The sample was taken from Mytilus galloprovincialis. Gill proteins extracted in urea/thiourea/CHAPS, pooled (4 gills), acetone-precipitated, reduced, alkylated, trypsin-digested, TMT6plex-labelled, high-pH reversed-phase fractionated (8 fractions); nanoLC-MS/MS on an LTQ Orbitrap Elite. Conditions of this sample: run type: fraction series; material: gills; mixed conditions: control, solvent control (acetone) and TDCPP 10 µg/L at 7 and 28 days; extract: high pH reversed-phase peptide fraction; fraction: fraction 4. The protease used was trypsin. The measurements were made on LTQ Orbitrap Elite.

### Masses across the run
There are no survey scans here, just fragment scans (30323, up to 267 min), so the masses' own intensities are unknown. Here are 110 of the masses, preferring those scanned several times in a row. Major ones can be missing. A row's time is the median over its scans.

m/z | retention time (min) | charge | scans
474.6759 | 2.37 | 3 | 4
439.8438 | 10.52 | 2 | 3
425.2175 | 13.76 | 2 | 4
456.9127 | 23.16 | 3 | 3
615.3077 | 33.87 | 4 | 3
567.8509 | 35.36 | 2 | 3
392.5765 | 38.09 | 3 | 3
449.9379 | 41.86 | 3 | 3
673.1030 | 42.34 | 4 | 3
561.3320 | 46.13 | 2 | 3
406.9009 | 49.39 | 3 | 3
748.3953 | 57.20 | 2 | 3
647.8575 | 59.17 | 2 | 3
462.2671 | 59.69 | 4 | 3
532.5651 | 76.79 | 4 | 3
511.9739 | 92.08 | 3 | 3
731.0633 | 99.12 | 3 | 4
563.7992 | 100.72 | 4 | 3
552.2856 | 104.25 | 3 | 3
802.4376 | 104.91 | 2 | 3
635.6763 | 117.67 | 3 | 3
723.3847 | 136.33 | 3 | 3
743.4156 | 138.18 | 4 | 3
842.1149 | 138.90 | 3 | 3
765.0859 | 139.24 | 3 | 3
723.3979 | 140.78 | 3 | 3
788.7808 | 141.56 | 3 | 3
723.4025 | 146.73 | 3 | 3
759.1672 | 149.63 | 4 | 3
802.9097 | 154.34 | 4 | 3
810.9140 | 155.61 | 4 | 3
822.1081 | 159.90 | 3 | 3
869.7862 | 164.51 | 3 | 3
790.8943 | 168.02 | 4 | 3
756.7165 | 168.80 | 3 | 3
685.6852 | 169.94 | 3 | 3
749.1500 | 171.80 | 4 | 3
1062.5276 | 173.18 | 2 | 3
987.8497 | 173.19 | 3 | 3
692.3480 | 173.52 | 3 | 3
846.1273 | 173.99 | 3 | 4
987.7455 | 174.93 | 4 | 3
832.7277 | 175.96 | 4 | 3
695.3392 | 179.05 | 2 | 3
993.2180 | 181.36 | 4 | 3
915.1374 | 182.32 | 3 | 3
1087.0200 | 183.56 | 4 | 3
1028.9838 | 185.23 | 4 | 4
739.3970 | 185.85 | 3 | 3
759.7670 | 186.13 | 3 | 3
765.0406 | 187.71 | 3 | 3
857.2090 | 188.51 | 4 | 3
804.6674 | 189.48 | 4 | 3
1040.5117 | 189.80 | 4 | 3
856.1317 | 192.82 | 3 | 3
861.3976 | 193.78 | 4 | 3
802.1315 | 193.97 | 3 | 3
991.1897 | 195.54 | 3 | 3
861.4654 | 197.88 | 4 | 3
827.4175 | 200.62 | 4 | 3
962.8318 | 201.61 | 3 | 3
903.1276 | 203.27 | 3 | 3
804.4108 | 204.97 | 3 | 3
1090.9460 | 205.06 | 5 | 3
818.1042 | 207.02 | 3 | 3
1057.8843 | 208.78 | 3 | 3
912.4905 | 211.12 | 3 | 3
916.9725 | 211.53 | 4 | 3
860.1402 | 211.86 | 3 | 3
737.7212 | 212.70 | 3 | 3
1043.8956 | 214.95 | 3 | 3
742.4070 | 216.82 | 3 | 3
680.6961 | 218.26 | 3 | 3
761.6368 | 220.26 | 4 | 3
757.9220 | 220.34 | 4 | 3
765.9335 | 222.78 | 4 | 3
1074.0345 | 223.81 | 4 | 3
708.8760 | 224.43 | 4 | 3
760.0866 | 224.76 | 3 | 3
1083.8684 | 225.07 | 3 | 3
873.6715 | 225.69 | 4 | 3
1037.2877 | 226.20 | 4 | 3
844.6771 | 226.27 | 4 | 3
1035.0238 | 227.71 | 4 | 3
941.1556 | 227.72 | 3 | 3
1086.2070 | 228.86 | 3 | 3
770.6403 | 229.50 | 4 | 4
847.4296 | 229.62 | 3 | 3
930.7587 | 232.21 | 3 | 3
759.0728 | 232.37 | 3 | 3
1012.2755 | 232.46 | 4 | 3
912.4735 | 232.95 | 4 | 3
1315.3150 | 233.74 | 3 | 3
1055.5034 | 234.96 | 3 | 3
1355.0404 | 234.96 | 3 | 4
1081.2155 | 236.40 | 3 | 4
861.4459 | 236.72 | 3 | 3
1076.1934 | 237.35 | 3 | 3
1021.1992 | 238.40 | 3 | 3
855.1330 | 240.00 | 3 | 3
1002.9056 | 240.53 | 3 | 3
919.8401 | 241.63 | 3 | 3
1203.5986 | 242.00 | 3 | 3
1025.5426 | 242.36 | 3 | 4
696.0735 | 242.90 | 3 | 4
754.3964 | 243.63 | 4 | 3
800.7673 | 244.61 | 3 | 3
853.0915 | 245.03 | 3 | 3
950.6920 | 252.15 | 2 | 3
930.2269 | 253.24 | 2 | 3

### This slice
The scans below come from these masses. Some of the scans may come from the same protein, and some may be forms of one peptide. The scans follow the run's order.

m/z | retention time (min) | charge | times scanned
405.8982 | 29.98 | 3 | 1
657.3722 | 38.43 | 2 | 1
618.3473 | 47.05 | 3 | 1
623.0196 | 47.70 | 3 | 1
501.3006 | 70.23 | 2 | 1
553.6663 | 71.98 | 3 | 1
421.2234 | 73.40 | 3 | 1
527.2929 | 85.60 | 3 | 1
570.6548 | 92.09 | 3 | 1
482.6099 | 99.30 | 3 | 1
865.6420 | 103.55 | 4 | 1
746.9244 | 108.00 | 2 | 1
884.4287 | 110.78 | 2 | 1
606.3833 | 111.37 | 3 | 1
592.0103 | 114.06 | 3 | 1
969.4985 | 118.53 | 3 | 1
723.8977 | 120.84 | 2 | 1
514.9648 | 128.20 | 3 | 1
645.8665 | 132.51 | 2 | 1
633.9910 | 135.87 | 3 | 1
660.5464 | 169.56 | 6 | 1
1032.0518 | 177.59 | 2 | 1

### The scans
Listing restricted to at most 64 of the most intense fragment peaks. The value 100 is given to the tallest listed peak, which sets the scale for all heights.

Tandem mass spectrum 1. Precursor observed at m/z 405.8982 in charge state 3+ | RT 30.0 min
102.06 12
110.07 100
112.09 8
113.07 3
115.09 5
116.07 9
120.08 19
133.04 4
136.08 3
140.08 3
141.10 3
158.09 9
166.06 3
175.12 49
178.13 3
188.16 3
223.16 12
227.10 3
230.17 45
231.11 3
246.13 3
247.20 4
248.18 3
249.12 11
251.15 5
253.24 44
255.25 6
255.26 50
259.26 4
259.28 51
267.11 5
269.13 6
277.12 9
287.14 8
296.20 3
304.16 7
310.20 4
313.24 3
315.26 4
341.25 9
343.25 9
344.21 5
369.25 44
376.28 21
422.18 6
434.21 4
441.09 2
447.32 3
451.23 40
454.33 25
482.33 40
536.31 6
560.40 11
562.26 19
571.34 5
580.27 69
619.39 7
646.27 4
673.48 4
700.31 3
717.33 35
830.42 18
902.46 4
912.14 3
Plausible peptides:
1. (+229.16)-RIHEFER (prob. 0.99)
From: Tektin (MGAL_10B039022, A0A8B6CY60)
Peak identities:
* 102.06 = immonium E
* 110.07 = immonium H
* 112.09 = immonium R-NH3
* 120.08 = immonium F
* 158.09 = y1-NH3
* 175.12 = y1
* 223.16 = int(IH-CO)
* 230.17 = intact tag
* 249.12 = int(EF-CO)
* 251.15 = int(IH)
* 267.11 = int(HE)
* 277.12 = int(EF)
* 287.14 = y2-NH3
* 304.16 = y2
* 310.20 = b3-NH3++
* 434.21 = y3-NH3
* 451.23 = y3
* 482.33 = b2-NH3
* 562.26 = y4-H2O
* 580.27 = y4
* 619.39 = b3-NH3
* 700.31 = y5-NH3
* 717.33 = y5
* 830.42 = y6

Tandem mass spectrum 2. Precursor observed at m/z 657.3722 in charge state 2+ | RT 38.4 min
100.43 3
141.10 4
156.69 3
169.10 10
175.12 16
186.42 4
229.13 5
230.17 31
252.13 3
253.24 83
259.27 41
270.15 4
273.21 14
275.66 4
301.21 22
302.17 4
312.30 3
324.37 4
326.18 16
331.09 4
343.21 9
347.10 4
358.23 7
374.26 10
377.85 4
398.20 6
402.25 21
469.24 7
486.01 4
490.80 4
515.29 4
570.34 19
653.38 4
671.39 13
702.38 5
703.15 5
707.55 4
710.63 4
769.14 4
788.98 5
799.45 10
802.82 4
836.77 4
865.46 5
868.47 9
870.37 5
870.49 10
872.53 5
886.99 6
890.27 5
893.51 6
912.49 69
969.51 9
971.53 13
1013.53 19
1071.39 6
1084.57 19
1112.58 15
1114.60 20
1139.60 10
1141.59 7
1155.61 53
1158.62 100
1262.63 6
Plausible peptides:
1. (+229.16)-ATPATQATPAR (prob. 0.99)
From: Coronin-1B/1C/6 (MGAL_10B050757, A0A8B6EMU2)
Peak identities:
* 175.12 = y1
* 229.13 = y2-NH3
* 230.17 = intact tag
* 252.13 = int(TPA-H2O)
* 270.15 = int(TPA)
* 273.21 = a1
* 301.21 = b1
* 326.18 = y3-NH3
* 343.21 = y3
* 374.26 = a2
* 398.20 = int(PATQ)
* 402.25 = b2
* 469.24 = int(PATQA)
* 515.29 = y5
* 570.34 = b4
* 653.38 = b5-H2O
* 671.39 = b5
* 799.45 = b6
* 870.49 = b7
* 912.49 = y9
* 971.53 = b8
* 1013.53 = y10

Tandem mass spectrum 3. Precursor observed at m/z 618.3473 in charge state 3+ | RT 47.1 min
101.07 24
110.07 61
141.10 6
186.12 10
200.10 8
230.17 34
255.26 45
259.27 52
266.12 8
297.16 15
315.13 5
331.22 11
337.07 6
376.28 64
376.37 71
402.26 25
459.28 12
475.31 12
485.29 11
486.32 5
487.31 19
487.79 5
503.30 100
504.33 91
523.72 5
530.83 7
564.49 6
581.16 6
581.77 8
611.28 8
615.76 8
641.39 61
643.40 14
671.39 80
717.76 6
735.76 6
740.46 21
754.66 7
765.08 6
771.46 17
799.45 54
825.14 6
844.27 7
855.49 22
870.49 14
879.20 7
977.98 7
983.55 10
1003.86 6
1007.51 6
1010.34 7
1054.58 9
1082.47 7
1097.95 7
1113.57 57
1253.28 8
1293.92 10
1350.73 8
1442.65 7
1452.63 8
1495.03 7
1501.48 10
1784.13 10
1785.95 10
Plausible peptides:
1. (+229.16)-TATPAQAQDVHQK(+229.16) (prob. 0.99)
From: Triosephosphate isomerase (MGAL_10B024853, A0A8B6BTY3)
Peak identities:
* 101.07 = immonium Q
* 110.07 = immonium H
* 200.10 = int(AQ)
* 230.17 = intact tag
* 266.12 = int(HQ)
* 297.16 = int(PAQ)
* 315.13 = int(AQD)
* 331.22 = b1
* 376.28 = y1
* 402.26 = b2
* 475.31 = a3
* 485.29 = b3-H2O
* 486.32 = y2-H2O
* 487.31 = y2-NH3
* 503.30 = b3
* 504.33 = y2
* 611.28 = int(PAQAQD)
* 641.39 = y3
* 643.40 = a5
* 671.39 = b5
* 740.46 = y4
* 771.46 = a6
* 799.45 = b6
* 855.49 = y5
* 870.49 = b7
* 983.55 = y6
* 1054.58 = y7
* 1113.57 = b9
* 1350.73 = y10

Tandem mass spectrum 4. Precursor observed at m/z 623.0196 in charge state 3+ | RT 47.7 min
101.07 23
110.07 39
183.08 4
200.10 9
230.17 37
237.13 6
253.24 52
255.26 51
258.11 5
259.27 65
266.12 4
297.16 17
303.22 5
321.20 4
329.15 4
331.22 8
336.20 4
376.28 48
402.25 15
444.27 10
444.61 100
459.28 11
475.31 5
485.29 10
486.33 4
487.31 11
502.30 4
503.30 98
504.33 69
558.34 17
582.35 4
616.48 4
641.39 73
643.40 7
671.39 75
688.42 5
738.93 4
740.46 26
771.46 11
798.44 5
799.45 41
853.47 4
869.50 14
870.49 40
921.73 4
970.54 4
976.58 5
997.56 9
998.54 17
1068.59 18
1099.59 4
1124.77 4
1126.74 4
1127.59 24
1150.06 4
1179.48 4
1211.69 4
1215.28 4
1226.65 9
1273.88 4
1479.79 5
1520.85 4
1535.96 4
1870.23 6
Plausible peptides: no peptide assigned

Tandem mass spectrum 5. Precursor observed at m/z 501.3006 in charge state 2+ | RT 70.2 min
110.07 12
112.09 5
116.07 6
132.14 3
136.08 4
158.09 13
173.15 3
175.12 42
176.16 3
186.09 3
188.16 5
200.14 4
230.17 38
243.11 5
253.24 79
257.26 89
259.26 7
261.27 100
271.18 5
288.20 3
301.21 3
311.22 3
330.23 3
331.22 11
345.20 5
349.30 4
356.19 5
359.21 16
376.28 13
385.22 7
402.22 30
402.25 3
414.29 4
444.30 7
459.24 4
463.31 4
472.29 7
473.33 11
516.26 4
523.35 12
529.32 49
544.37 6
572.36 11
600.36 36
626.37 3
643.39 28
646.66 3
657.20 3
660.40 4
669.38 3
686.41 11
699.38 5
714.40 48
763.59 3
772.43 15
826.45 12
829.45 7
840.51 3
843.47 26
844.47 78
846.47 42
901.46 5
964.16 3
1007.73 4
Plausible peptides:
1. (+229.16)-ELGANLR (prob. 0.85)
2. something else (prob. 0.15)
From: Cilia- and flagella-associated protein 161 (MGAL_10B009340, A0A8B6F3H7)
Peak identities:
* 112.09 = immonium R-NH3
* 158.09 = y1-NH3
* 175.12 = y1
* 230.17 = intact tag
* 243.11 = int(GAN)
* 271.18 = y2-NH3
* 288.20 = y2
* 331.22 = a1
* 356.19 = int(LGAN)
* 359.21 = b1
* 385.22 = y3-NH3
* 402.25 = y3
* 444.30 = a2
* 529.32 = b3
* 572.36 = a4
* 600.36 = b4
* 643.39 = y6
* 686.41 = a5
* 714.40 = b5

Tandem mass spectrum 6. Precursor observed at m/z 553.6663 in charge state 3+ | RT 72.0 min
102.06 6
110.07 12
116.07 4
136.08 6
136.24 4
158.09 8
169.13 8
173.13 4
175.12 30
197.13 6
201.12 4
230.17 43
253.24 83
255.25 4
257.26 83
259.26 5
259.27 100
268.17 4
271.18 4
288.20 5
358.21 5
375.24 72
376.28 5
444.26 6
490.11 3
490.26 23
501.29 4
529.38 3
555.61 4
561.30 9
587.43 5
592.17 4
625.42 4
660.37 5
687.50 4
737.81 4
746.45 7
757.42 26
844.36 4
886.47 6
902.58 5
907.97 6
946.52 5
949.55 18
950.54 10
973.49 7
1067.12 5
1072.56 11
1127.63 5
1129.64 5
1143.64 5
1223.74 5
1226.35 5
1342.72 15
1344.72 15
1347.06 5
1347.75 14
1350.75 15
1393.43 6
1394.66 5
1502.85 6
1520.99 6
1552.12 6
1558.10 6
Plausible peptides:
1. (+229.16)-K(+229.16)VSEPVAN(+0.98)SLR (prob. 0.99)
From: Triosephosphate isomerase (MGAL_10B024853, A0A8B6BTY3)
Peak identities:
* 102.06 = immonium E
* 158.09 = y1-NH3
* 175.12 = y1
* 230.17 = intact tag
* 268.17 = int(PVA)
* 271.18 = y2-NH3
* 288.20 = y2
* 358.21 = y3-NH3
* 375.24 = y3
* 490.26 = y4
* 561.30 = y5
* 587.43 = b1
* 660.37 = y6
* 757.42 = y7
* 886.47 = y8
* 902.58 = b4
* 973.49 = y9
* 1072.56 = y10

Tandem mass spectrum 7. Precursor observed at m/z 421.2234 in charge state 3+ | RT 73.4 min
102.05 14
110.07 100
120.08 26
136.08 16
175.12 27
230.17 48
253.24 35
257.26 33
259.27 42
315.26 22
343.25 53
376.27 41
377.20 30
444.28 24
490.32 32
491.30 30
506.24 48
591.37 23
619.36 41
Plausible peptides:
1. (+229.16)-IFEHEMAR (prob. 0.90)
From: Acetyl-CoA acyltransferase 1 (MGAL_10B056390, A0A8B6GH19)
Peak identities:
* 102.05 = immonium E
* 110.07 = immonium H
* 120.08 = immonium F
* 175.12 = y1
* 230.17 = intact tag
* 315.26 = a1
* 343.25 = b1
* 377.20 = y3
* 490.32 = b2
* 506.24 = y4
* 591.37 = a3
* 619.36 = b3

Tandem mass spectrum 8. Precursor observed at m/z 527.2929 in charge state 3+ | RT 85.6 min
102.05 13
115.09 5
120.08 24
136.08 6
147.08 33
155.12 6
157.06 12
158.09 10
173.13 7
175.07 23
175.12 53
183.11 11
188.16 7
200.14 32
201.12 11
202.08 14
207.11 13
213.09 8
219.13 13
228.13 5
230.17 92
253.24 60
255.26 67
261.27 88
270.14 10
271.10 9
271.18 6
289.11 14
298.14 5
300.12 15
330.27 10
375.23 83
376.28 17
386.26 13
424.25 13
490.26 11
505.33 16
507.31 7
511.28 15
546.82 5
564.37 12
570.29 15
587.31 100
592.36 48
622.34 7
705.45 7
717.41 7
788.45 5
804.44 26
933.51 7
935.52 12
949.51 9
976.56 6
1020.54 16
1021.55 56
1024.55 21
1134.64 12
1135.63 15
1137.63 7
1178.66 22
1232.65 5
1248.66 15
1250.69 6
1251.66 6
Plausible peptides:
1. SSNISFK(+229.16)PDSLR (prob. 0.99)
From: Tektin (MGAL_10B039022, A0A8B6CY60)
Peak identities:
* 120.08 = immonium F
* 147.08 = a2
* 157.06 = b2-H2O
* 158.09 = y1-NH3
* 175.07 = b2
* 175.12 = y1
* 230.17 = intact tag
* 271.10 = b3-H2O
* 271.18 = y2-NH3
* 289.11 = b3
* 300.12 = int(PDS)
* 375.23 = y3
* 490.26 = y4
* 570.29 = y5-NH3
* 587.31 = y5
* 592.36 = int(SFK(+229.16))
* 705.45 = int(ISFK(+229.16))
* 717.41 = int(FK(+229.16)PD)
* 1178.66 = y8

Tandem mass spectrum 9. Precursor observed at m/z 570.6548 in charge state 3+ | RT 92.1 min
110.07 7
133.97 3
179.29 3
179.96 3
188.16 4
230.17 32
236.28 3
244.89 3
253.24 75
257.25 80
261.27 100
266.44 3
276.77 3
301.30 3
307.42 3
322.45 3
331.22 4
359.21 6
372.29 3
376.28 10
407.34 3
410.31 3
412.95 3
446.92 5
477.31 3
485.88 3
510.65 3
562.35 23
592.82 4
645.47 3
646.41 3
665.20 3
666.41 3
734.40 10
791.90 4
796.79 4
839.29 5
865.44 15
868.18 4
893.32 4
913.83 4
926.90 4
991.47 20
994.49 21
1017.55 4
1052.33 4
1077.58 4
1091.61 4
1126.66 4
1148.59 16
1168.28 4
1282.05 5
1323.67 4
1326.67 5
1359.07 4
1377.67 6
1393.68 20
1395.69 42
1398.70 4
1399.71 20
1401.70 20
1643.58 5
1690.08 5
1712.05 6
Plausible peptides:
1. (+229.16)-EK(+229.16)EMGDWK(+229.16) (prob. 0.99)
From: non-specific serine/threonine protein kinase (MGAL_10B089353, A0A8B6EE61)
Peak identities:
* 230.17 = intact tag
* 331.22 = a1
* 359.21 = b1
* 376.28 = y1
* 562.35 = y2
* 734.40 = y4
* 865.44 = y5
* 994.49 = y6

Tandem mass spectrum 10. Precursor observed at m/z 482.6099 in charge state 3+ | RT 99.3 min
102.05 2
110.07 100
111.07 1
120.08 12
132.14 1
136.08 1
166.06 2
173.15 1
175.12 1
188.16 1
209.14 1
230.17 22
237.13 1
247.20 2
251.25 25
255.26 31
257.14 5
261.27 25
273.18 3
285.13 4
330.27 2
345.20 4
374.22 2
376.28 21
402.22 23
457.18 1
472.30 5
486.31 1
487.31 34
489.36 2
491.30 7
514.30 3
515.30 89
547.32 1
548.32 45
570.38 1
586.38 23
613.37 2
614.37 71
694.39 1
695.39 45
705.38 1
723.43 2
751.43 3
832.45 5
Plausible peptides:
1. (+229.16)-DGLVHFGDK(+229.16) (prob. 0.99)
From: Cilia- and flagella-associated protein 161 (MGAL_10B009340, A0A8B6F3H7)
Peak identities:
* 110.07 = immonium H
* 120.08 = immonium F
* 209.14 = int(VH-CO)
* 230.17 = intact tag
* 237.13 = int(VH)
* 257.14 = int(HF-CO)
* 285.13 = int(HF)
* 345.20 = b1
* 374.22 = a2
* 376.28 = y1
* 402.22 = b2
* 457.18 = int(HFGD)
* 487.31 = a3
* 491.30 = y2
* 514.30 = y7-NH3++
* 515.30 = b3
* 548.32 = y3
* 586.38 = a4
* 614.37 = b4
* 695.39 = y4
* 723.43 = a5
* 751.43 = b5
* 832.45 = y5

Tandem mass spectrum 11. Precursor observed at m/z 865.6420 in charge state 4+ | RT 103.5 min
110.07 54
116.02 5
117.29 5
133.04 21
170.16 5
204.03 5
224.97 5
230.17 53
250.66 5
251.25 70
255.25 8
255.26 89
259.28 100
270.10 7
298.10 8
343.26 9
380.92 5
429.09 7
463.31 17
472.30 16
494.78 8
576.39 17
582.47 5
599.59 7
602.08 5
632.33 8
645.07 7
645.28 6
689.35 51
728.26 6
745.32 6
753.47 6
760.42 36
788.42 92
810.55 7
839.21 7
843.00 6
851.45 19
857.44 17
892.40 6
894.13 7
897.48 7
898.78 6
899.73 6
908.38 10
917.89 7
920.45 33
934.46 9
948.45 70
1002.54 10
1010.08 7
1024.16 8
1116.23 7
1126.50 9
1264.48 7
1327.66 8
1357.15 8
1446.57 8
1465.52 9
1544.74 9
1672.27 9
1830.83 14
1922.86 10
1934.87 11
Plausible peptides:
1. (+229.16)-LEC(+57.02)GVC(+57.02)HC(+57.02)NDGWSGDK(+229.16)C(+57.02)DC(+57.02)DISK(+229.16) (prob. 0.90)
From: Integrin beta (MGAL_10B063818, A0A8B6D8N2)
Peak identities:
* 110.07 = immonium H
* 133.04 = immonium C(cam)
* 230.17 = intact tag
* 343.26 = b1
* 463.31 = y2
* 472.30 = b2
* 576.39 = y3
* 632.33 = b3
* 689.35 = b4
* 760.42 = a5
* 788.42 = b5
* 851.45 = y5
* 920.45 = a6
* 948.45 = b6
* 1126.50 = y7

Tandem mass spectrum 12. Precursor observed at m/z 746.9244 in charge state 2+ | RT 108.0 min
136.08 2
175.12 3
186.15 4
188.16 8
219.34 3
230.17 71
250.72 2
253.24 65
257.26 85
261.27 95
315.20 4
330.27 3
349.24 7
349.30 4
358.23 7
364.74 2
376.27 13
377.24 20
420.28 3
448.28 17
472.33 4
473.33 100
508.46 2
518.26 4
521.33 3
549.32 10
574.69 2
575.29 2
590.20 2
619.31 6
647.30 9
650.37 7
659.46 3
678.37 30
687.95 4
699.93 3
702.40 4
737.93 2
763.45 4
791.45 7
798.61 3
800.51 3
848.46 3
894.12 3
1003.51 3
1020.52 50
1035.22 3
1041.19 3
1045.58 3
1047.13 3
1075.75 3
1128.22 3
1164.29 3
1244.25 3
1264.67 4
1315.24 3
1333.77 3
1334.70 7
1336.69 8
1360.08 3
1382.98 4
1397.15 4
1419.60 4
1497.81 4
Plausible peptides:
1. (+229.16)-FATEINDPK(+229.16) (prob. 0.99)
From: Integrin beta (MGAL_10B063818, A0A8B6D8N2)
Peak identities:
* 230.17 = intact tag
* 349.24 = a1
* 376.27 = y1
* 377.24 = b1
* 420.28 = a2
* 448.28 = b2
* 473.33 = y2
* 521.33 = a3
* 549.32 = b3
* 650.37 = a4
* 678.37 = b4
* 702.40 = y4
* 763.45 = a5
* 791.45 = b5
* 1020.52 = b7
* 1045.58 = y7

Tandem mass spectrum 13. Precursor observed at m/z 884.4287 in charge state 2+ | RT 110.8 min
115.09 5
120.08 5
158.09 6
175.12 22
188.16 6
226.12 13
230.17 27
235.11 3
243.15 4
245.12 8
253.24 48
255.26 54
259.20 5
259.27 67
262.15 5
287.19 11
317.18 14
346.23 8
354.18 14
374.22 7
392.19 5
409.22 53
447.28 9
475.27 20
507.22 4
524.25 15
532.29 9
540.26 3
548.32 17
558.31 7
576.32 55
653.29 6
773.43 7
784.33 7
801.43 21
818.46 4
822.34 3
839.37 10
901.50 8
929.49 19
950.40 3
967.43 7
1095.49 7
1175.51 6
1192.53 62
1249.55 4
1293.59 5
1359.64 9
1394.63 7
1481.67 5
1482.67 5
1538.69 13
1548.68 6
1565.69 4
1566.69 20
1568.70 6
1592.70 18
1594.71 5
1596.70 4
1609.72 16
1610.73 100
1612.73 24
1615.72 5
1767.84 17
Plausible peptides:
1. (+229.16)-GSTTPQQWEDFSR (prob. 0.99)
From: Tektin (MGAL_10B039022, A0A8B6CY60)
Peak identities:
* 120.08 = immonium F
* 158.09 = y1-NH3
* 175.12 = y1
* 226.12 = int(PQ)
* 230.17 = intact tag
* 235.11 = int(FS)
* 245.12 = y2-NH3
* 259.20 = a1
* 262.15 = y2
* 287.19 = b1
* 346.23 = a2
* 354.18 = int(PQQ)
* 374.22 = b2
* 392.19 = y3-NH3
* 409.22 = y3
* 447.28 = a3
* 475.27 = b3
* 507.22 = y4-NH3
* 524.25 = y4
* 540.26 = int(PQQW)
* 548.32 = a4
* 558.31 = b4-H2O
* 576.32 = b4
* 653.29 = y5
* 773.43 = a6
* 784.33 = int(PQQWED)
* 801.43 = b6
* 822.34 = y6-NH3
* 839.37 = y6
* 901.50 = a7
* 929.49 = b7
* 950.40 = y7-NH3
* 967.43 = y7
* 1095.49 = y8
* 1175.51 = y9-NH3
* 1192.53 = y9
* 1293.59 = y10
* 1359.64 = b10
* 1394.63 = y11
* 1481.67 = y12
* 1482.67 = y12 isotope
* 1767.84 = parent

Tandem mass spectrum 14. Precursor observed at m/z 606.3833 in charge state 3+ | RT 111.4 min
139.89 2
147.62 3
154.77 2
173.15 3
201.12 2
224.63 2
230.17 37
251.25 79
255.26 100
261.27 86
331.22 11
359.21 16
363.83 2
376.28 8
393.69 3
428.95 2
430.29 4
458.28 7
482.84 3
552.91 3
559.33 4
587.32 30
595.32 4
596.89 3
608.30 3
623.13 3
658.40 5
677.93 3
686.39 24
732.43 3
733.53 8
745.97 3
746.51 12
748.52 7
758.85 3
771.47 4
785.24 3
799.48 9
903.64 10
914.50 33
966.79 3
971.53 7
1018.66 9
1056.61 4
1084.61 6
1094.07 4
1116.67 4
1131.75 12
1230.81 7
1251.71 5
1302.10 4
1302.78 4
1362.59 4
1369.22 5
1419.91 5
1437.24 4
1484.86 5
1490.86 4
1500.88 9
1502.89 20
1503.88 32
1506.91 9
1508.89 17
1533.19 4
Plausible peptides:
1. (+229.16)-EVEVIDGIK(+229.16)K(+229.16) (prob. 0.99)
From: Tektin (MGAL_10B039022, A0A8B6CY60)
Peak identities:
* 230.17 = intact tag
* 331.22 = a1
* 359.21 = b1
* 376.28 = y1
* 430.29 = a2
* 458.28 = b2
* 559.33 = a3
* 587.32 = b3
* 658.40 = a4
* 686.39 = b4
* 733.53 = y2
* 799.48 = b5
* 903.64 = y4
* 914.50 = b6
* 971.53 = b7
* 1018.66 = y5
* 1056.61 = a8
* 1084.61 = b8
* 1131.75 = y6
* 1230.81 = y7

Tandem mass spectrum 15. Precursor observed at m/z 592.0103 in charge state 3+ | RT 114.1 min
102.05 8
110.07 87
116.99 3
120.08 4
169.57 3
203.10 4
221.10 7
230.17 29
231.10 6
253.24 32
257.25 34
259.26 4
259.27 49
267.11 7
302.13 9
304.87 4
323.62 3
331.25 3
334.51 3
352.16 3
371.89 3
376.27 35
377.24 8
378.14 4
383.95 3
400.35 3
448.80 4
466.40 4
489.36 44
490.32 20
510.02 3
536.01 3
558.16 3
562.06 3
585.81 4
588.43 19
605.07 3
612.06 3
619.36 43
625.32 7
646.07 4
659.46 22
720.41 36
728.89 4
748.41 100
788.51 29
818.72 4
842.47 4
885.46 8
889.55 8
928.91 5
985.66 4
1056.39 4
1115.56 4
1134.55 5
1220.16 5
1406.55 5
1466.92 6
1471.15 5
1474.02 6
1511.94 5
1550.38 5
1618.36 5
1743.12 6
Plausible peptides:
1. (+229.16)-FIEEHTEAVLK(+229.16) (prob. 0.99)
From: BTB domain-containing protein (MGAL_10B075018, A0A8B6CHR8)
Peak identities:
* 102.05 = immonium E
* 110.07 = immonium H
* 120.08 = immonium F
* 203.10 = int(TE-CO)
* 230.17 = intact tag
* 231.10 = int(TE)
* 267.11 = int(EH)
* 302.13 = int(TEA)
* 376.27 = y1
* 377.24 = b1
* 489.36 = y2
* 490.32 = b2
* 588.43 = y3
* 619.36 = b3
* 659.46 = y4
* 720.41 = a4
* 748.41 = b4
* 788.51 = y5
* 885.46 = b5
* 889.55 = y6
* 1115.56 = b7

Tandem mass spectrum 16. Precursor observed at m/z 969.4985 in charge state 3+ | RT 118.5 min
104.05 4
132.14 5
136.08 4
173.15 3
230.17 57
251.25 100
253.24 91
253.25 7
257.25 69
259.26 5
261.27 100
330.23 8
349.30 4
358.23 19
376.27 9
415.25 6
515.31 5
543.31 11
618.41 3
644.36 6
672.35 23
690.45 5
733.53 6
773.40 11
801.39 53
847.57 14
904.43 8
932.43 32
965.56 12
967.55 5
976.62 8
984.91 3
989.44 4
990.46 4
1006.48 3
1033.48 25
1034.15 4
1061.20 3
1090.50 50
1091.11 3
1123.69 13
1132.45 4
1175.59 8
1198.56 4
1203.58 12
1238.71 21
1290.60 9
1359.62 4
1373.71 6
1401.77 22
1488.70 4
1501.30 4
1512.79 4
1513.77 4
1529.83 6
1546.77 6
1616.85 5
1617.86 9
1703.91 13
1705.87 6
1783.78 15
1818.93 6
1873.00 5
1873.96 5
Plausible peptides:
1. (+229.16)-QGQEEMTGISSQYDFENK(+229.16)K(+229.16) (prob. 0.99)
From: non-specific serine/threonine protein kinase (MGAL_10B089353, A0A8B6EE61)
Peak identities:
* 104.05 = immonium M
* 136.08 = immonium Y
* 230.17 = intact tag
* 330.23 = a1
* 358.23 = b1
* 376.27 = y1
* 415.25 = b2
* 515.31 = a3
* 543.31 = b3
* 644.36 = a4
* 672.35 = b4
* 733.53 = y2
* 773.40 = a5
* 801.39 = b5
* 847.57 = y3
* 904.43 = a6
* 932.43 = b6
* 976.62 = y4
* 1033.48 = b7
* 1090.50 = b8
* 1123.69 = y5
* 1175.59 = a9
* 1203.58 = b9
* 1238.71 = y6
* 1290.60 = b10
* 1359.62 = b11-H2O
* 1401.77 = y7
* 1488.70 = b12-NH3
* 1512.79 = y8-NH3
* 1529.83 = y8
* 1616.85 = y9
* 1617.86 = y9 isotope
* 1703.91 = y10
* 1783.78 = b14

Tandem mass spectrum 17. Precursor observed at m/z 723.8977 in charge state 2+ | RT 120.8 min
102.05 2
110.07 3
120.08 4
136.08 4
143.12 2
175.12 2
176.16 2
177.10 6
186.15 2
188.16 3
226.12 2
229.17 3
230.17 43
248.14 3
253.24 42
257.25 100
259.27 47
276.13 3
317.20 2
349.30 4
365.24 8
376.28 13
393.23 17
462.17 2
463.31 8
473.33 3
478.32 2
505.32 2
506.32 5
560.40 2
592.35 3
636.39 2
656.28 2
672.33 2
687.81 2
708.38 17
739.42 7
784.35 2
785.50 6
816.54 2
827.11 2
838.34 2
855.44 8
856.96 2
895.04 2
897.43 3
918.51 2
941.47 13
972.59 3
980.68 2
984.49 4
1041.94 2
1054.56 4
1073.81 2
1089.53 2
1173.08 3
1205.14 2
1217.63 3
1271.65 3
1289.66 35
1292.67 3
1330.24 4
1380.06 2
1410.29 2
Plausible peptides:
1. (+229.16)-YISDFESK(+229.16) (prob. 0.99)
From: C1q domain-containing protein (MGAL_10B075494, A0A8B6DN81)
Peak identities:
* 102.05 = immonium E
* 120.08 = immonium F
* 136.08 = immonium Y
* 230.17 = intact tag
* 365.24 = a1
* 376.28 = y1
* 393.23 = b1
* 463.31 = y2
* 478.32 = a2
* 506.32 = b2
* 592.35 = y3
* 708.38 = b4
* 739.42 = y4
* 855.44 = b5
* 941.47 = y6
* 984.49 = b6
* 1054.56 = y7

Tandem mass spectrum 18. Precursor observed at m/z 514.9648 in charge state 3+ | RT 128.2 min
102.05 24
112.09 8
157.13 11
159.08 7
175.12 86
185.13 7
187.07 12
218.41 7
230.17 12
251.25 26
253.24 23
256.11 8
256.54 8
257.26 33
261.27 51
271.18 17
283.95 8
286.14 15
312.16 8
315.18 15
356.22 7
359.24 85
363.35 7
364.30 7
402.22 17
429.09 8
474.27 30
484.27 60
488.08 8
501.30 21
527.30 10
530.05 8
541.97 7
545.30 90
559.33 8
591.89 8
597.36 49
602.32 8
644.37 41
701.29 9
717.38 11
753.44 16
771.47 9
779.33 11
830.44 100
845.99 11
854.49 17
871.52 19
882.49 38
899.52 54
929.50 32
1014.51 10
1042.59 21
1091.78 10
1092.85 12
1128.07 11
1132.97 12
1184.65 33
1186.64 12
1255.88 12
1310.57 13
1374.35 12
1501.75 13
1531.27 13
Plausible peptides:
1. (+229.16)-RDIVGEVADAIR (prob. 0.99)
From: alpha-L-fucosidase (MGAL_10B060485, A0A8B6HR56)
Peak identities:
* 102.05 = immonium E
* 112.09 = immonium R-NH3
* 157.13 = int(AI-CO)
* 159.08 = int(GE-CO)
* 175.12 = y1
* 185.13 = int(AI)
* 187.07 = int(GE)
* 230.17 = intact tag
* 271.18 = y2-NH3
* 286.14 = int(VGE)
* 359.24 = y3
* 474.27 = y4
* 484.27 = b2-NH3
* 501.30 = b2
* 527.30 = y5-H2O
* 545.30 = y5
* 597.36 = b3-NH3
* 644.37 = y6
* 753.44 = b5-NH3
* 830.44 = y8
* 871.52 = a6
* 882.49 = b6-NH3
* 899.52 = b6
* 929.50 = y9
* 1042.59 = y10
* 1184.65 = b9

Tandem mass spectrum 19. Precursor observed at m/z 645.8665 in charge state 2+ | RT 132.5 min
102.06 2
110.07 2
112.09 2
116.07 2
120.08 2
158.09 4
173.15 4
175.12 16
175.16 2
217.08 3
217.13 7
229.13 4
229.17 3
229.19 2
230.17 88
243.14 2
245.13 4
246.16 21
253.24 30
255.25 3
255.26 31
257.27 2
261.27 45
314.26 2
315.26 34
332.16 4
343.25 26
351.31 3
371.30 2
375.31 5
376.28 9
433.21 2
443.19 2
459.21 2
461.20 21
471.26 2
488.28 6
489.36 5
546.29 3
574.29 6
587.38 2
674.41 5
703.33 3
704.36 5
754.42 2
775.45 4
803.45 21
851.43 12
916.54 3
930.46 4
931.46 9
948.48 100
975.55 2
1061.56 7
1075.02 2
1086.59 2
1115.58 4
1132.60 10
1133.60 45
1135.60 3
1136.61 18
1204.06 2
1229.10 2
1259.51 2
Plausible peptides:
1. (+229.16)-IPFSEIEAR (prob. 0.99)
From: Cadherin EGF LAG seven-pass G-type receptor 1 (MGAL_10B058960, A0A8B6F1B6)
Peak identities:
* 102.06 = immonium E
* 112.09 = immonium R-NH3
* 120.08 = immonium F
* 158.09 = y1-NH3
* 175.12 = y1
* 217.08 = int(SE)
* 217.13 = int(PF-CO)
* 229.13 = y2-NH3
* 230.17 = intact tag
* 243.14 = int(EI)
* 245.13 = int(PF)
* 246.16 = y2
* 315.26 = a1
* 332.16 = int(PFS)
* 343.25 = b1
* 459.21 = int(SEIE)
* 461.20 = int(PFSE)
* 471.26 = y4-NH3
* 488.28 = y4
* 574.29 = int(PFSEI)
* 587.38 = b3
* 674.41 = b4
* 703.33 = int(PFSEIE)
* 704.36 = y6
* 775.45 = a5
* 803.45 = b5
* 851.43 = y7
* 916.54 = b6
* 930.46 = y8-H2O
* 931.46 = y8-NH3
* 948.48 = y8

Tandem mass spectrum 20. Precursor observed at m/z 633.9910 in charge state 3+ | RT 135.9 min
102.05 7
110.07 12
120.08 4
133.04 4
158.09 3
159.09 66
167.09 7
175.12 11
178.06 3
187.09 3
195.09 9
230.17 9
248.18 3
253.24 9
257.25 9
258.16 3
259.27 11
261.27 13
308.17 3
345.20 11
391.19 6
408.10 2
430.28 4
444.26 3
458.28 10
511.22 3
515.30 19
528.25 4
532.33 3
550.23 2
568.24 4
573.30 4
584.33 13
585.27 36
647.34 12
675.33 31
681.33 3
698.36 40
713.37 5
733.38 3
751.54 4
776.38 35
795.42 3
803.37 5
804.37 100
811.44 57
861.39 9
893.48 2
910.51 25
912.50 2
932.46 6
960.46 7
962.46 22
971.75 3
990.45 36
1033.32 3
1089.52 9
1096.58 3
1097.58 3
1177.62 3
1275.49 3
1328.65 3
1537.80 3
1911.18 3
Plausible peptides:
1. (+229.16)-DIGC(+57.02)EWVILGHSER (prob. 0.99)
From: Triosephosphate isomerase (MGAL_10B024853, A0A8B6BTY3)
Peak identities:
* 102.05 = immonium E
* 110.07 = immonium H
* 133.04 = immonium C(cam)
* 158.09 = y1-NH3
* 159.09 = immonium W
* 167.09 = int(GH-CO)
* 175.12 = y1
* 195.09 = int(GH)
* 230.17 = intact tag
* 308.17 = int(LGH)
* 345.20 = b1
* 391.19 = y3
* 430.28 = a2
* 458.28 = b2
* 511.22 = y4-NH3
* 515.30 = b3
* 528.25 = y4
* 568.24 = y5-NH3
* 585.27 = y5
* 647.34 = a4
* 675.33 = b4
* 681.33 = y6-NH3
* 698.36 = y6
* 776.38 = a5
* 804.37 = b5
* 811.44 = y7
* 893.48 = y8-NH3
* 910.51 = y8
* 962.46 = a6
* 990.45 = b6
* 1089.52 = b7
* 1096.58 = y9
* 1097.58 = y9 isotope

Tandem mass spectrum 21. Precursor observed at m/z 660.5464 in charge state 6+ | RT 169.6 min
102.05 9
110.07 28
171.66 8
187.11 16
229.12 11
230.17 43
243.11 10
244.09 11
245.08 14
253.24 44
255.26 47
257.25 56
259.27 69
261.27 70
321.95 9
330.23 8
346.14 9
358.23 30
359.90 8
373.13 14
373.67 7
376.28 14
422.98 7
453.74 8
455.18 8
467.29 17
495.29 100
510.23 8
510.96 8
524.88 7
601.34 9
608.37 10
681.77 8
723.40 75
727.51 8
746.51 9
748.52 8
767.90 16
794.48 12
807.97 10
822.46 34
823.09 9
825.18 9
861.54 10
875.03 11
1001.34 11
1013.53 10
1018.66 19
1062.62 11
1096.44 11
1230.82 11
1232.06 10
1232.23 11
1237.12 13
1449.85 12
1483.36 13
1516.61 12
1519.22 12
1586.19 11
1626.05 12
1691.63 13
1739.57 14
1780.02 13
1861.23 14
Against scan 14, this peptide measures about 2141.11 Da heavier. Recurring here: scan 14's y1, y5 and y7.
Plausible peptides:
1. (+229.16)-QHIDVVQDEVENQLHK(+229.16)EVEVIDGIK(+229.16)K(+229.16) (prob. 0.90)
From: Tektin (MGAL_10B039022, A0A8B6CY60)
Peak identities:
* 102.05 = immonium E
* 110.07 = immonium H
* 230.17 = intact tag
* 330.23 = a1
* 358.23 = b1
* 373.13 = int(QDE)
* 376.28 = y1
* 467.29 = a2
* 495.29 = b2
* 608.37 = b3
* 723.40 = b4
* 794.48 = y10++
* 822.46 = b5
* 1018.66 = y5
* 1230.82 = y7

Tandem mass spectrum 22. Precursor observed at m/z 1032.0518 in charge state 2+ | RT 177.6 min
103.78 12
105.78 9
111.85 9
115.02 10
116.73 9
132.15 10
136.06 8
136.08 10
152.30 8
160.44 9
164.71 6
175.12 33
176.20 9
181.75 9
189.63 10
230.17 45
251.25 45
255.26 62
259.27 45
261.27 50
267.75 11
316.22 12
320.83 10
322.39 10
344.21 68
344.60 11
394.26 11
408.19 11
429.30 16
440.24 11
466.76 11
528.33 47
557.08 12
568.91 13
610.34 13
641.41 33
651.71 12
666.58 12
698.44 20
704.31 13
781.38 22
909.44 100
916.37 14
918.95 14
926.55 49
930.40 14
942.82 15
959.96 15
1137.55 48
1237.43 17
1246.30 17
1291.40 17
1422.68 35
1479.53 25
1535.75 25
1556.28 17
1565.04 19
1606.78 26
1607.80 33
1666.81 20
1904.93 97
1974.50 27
Plausible peptides:
1. (+229.16)-NIALGIDIDQYNLTDR (prob. 0.99)
From: Tektin (MGAL_10B039022, A0A8B6CY60)
Peak identities:
* 136.08 = immonium Y
* 175.12 = y1
* 230.17 = intact tag
* 316.22 = a1
* 344.21 = b1
* 429.30 = a2
* 528.33 = b3
* 641.41 = b4
* 698.44 = b5
* 781.38 = y6
* 909.44 = y7
* 926.55 = b7
* 1137.55 = y9
* 1422.68 = y12
* 1535.75 = y13
* 1606.78 = y14
* 1607.80 = y14 isotope

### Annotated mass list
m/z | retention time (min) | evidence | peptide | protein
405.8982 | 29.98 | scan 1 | (+229.16)-RIHEFER | Tektin (A0A8B6CY60)
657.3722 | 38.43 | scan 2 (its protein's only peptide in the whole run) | (+229.16)-ATPATQATPAR | Coronin-1B/1C/6 (A0A8B6EMU2) (rests on one peptide)
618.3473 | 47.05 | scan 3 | (+229.16)-TATPAQAQDVHQK(+229.16) | Triosephosphate isomerase (A0A8B6BTY3)
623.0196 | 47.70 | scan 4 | unlabelled | -
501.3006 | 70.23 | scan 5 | (+229.16)-ELGANLR | Cilia- and flagella-associated protein 161 (A0A8B6F3H7)
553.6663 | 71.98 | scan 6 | (+229.16)-K(+229.16)VSEPVAN(+0.98)SLR | Triosephosphate isomerase (A0A8B6BTY3)
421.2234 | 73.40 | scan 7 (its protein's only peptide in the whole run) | (+229.16)-IFEHEMAR | Acetyl-CoA acyltransferase 1 (A0A8B6GH19) (rests on one peptide)
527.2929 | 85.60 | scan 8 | SSNISFK(+229.16)PDSLR | Tektin (A0A8B6CY60)
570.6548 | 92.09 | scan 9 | (+229.16)-EK(+229.16)EMGDWK(+229.16) | non-specific serine/threonine protein kinase (A0A8B6EE61)
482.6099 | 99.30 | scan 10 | (+229.16)-DGLVHFGDK(+229.16) | Cilia- and flagella-associated protein 161 (A0A8B6F3H7)
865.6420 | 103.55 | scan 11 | (+229.16)-LEC(+57.02)GVC(+57.02)HC(+57.02)NDGWSGDK(+229.16)C(+57.02)DC(+57.02)DISK(+229.16) | Integrin beta (A0A8B6D8N2)
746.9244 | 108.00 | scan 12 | (+229.16)-FATEINDPK(+229.16) | Integrin beta (A0A8B6D8N2)
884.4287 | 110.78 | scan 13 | (+229.16)-GSTTPQQWEDFSR | Tektin (A0A8B6CY60)
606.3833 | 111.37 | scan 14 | (+229.16)-EVEVIDGIK(+229.16)K(+229.16) | Tektin (A0A8B6CY60)
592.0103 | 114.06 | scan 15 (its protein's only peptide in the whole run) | (+229.16)-FIEEHTEAVLK(+229.16) | BTB domain-containing protein (A0A8B6CHR8) (rests on one peptide)
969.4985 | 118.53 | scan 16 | (+229.16)-QGQEEMTGISSQYDFENK(+229.16)K(+229.16) | non-specific serine/threonine protein kinase (A0A8B6EE61)
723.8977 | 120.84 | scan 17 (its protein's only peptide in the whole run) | (+229.16)-YISDFESK(+229.16) | C1q domain-containing protein (A0A8B6DN81) (rests on one peptide)
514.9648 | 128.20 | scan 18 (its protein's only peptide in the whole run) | (+229.16)-RDIVGEVADAIR | alpha-L-fucosidase (A0A8B6HR56) (rests on one peptide)
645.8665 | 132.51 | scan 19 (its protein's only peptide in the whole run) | (+229.16)-IPFSEIEAR | Cadherin EGF LAG seven-pass G-type receptor 1 (A0A8B6F1B6) (rests on one peptide)
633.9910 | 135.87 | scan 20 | (+229.16)-DIGC(+57.02)EWVILGHSER | Triosephosphate isomerase (A0A8B6BTY3)
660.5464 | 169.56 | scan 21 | (+229.16)-QHIDVVQDEVENQLHK(+229.16)EVEVIDGIK(+229.16)K(+229.16) | Tektin (A0A8B6CY60)
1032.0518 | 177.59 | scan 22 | (+229.16)-NIALGIDIDQYNLTDR | Tektin (A0A8B6CY60)

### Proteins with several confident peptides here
- Scans 1, 8, 13, 14, 21 and 22: 6 peptides of Tektin (MGAL_10B039022, A0A8B6CY60). These scans cover residues 123-148, 179-206, 210-222 and 267-273 of its 422 residues.
- Scans 3, 6 and 20: 3 peptides of Triosephosphate isomerase (MGAL_10B024853, A0A8B6BTY3). These scans cover residues 86-99, 178-190 and 198-208 of its 251 residues.
- Scans 5 and 10: 2 peptides of Cilia- and flagella-associated protein 161 (MGAL_10B009340, A0A8B6F3H7). These scans cover residues 61-69 and 121-127 of its 293 residues.
- Scans 9 and 16: 2 peptides of non-specific serine/threonine protein kinase (MGAL_10B089353, A0A8B6EE61). These scans cover residues 89-96 and 174-192 of its 937 residues.
- Scans 11 and 12: 2 peptides of Integrin beta (MGAL_10B063818, A0A8B6D8N2). These scans cover residues 672-694 and 942-950 of its 993 residues.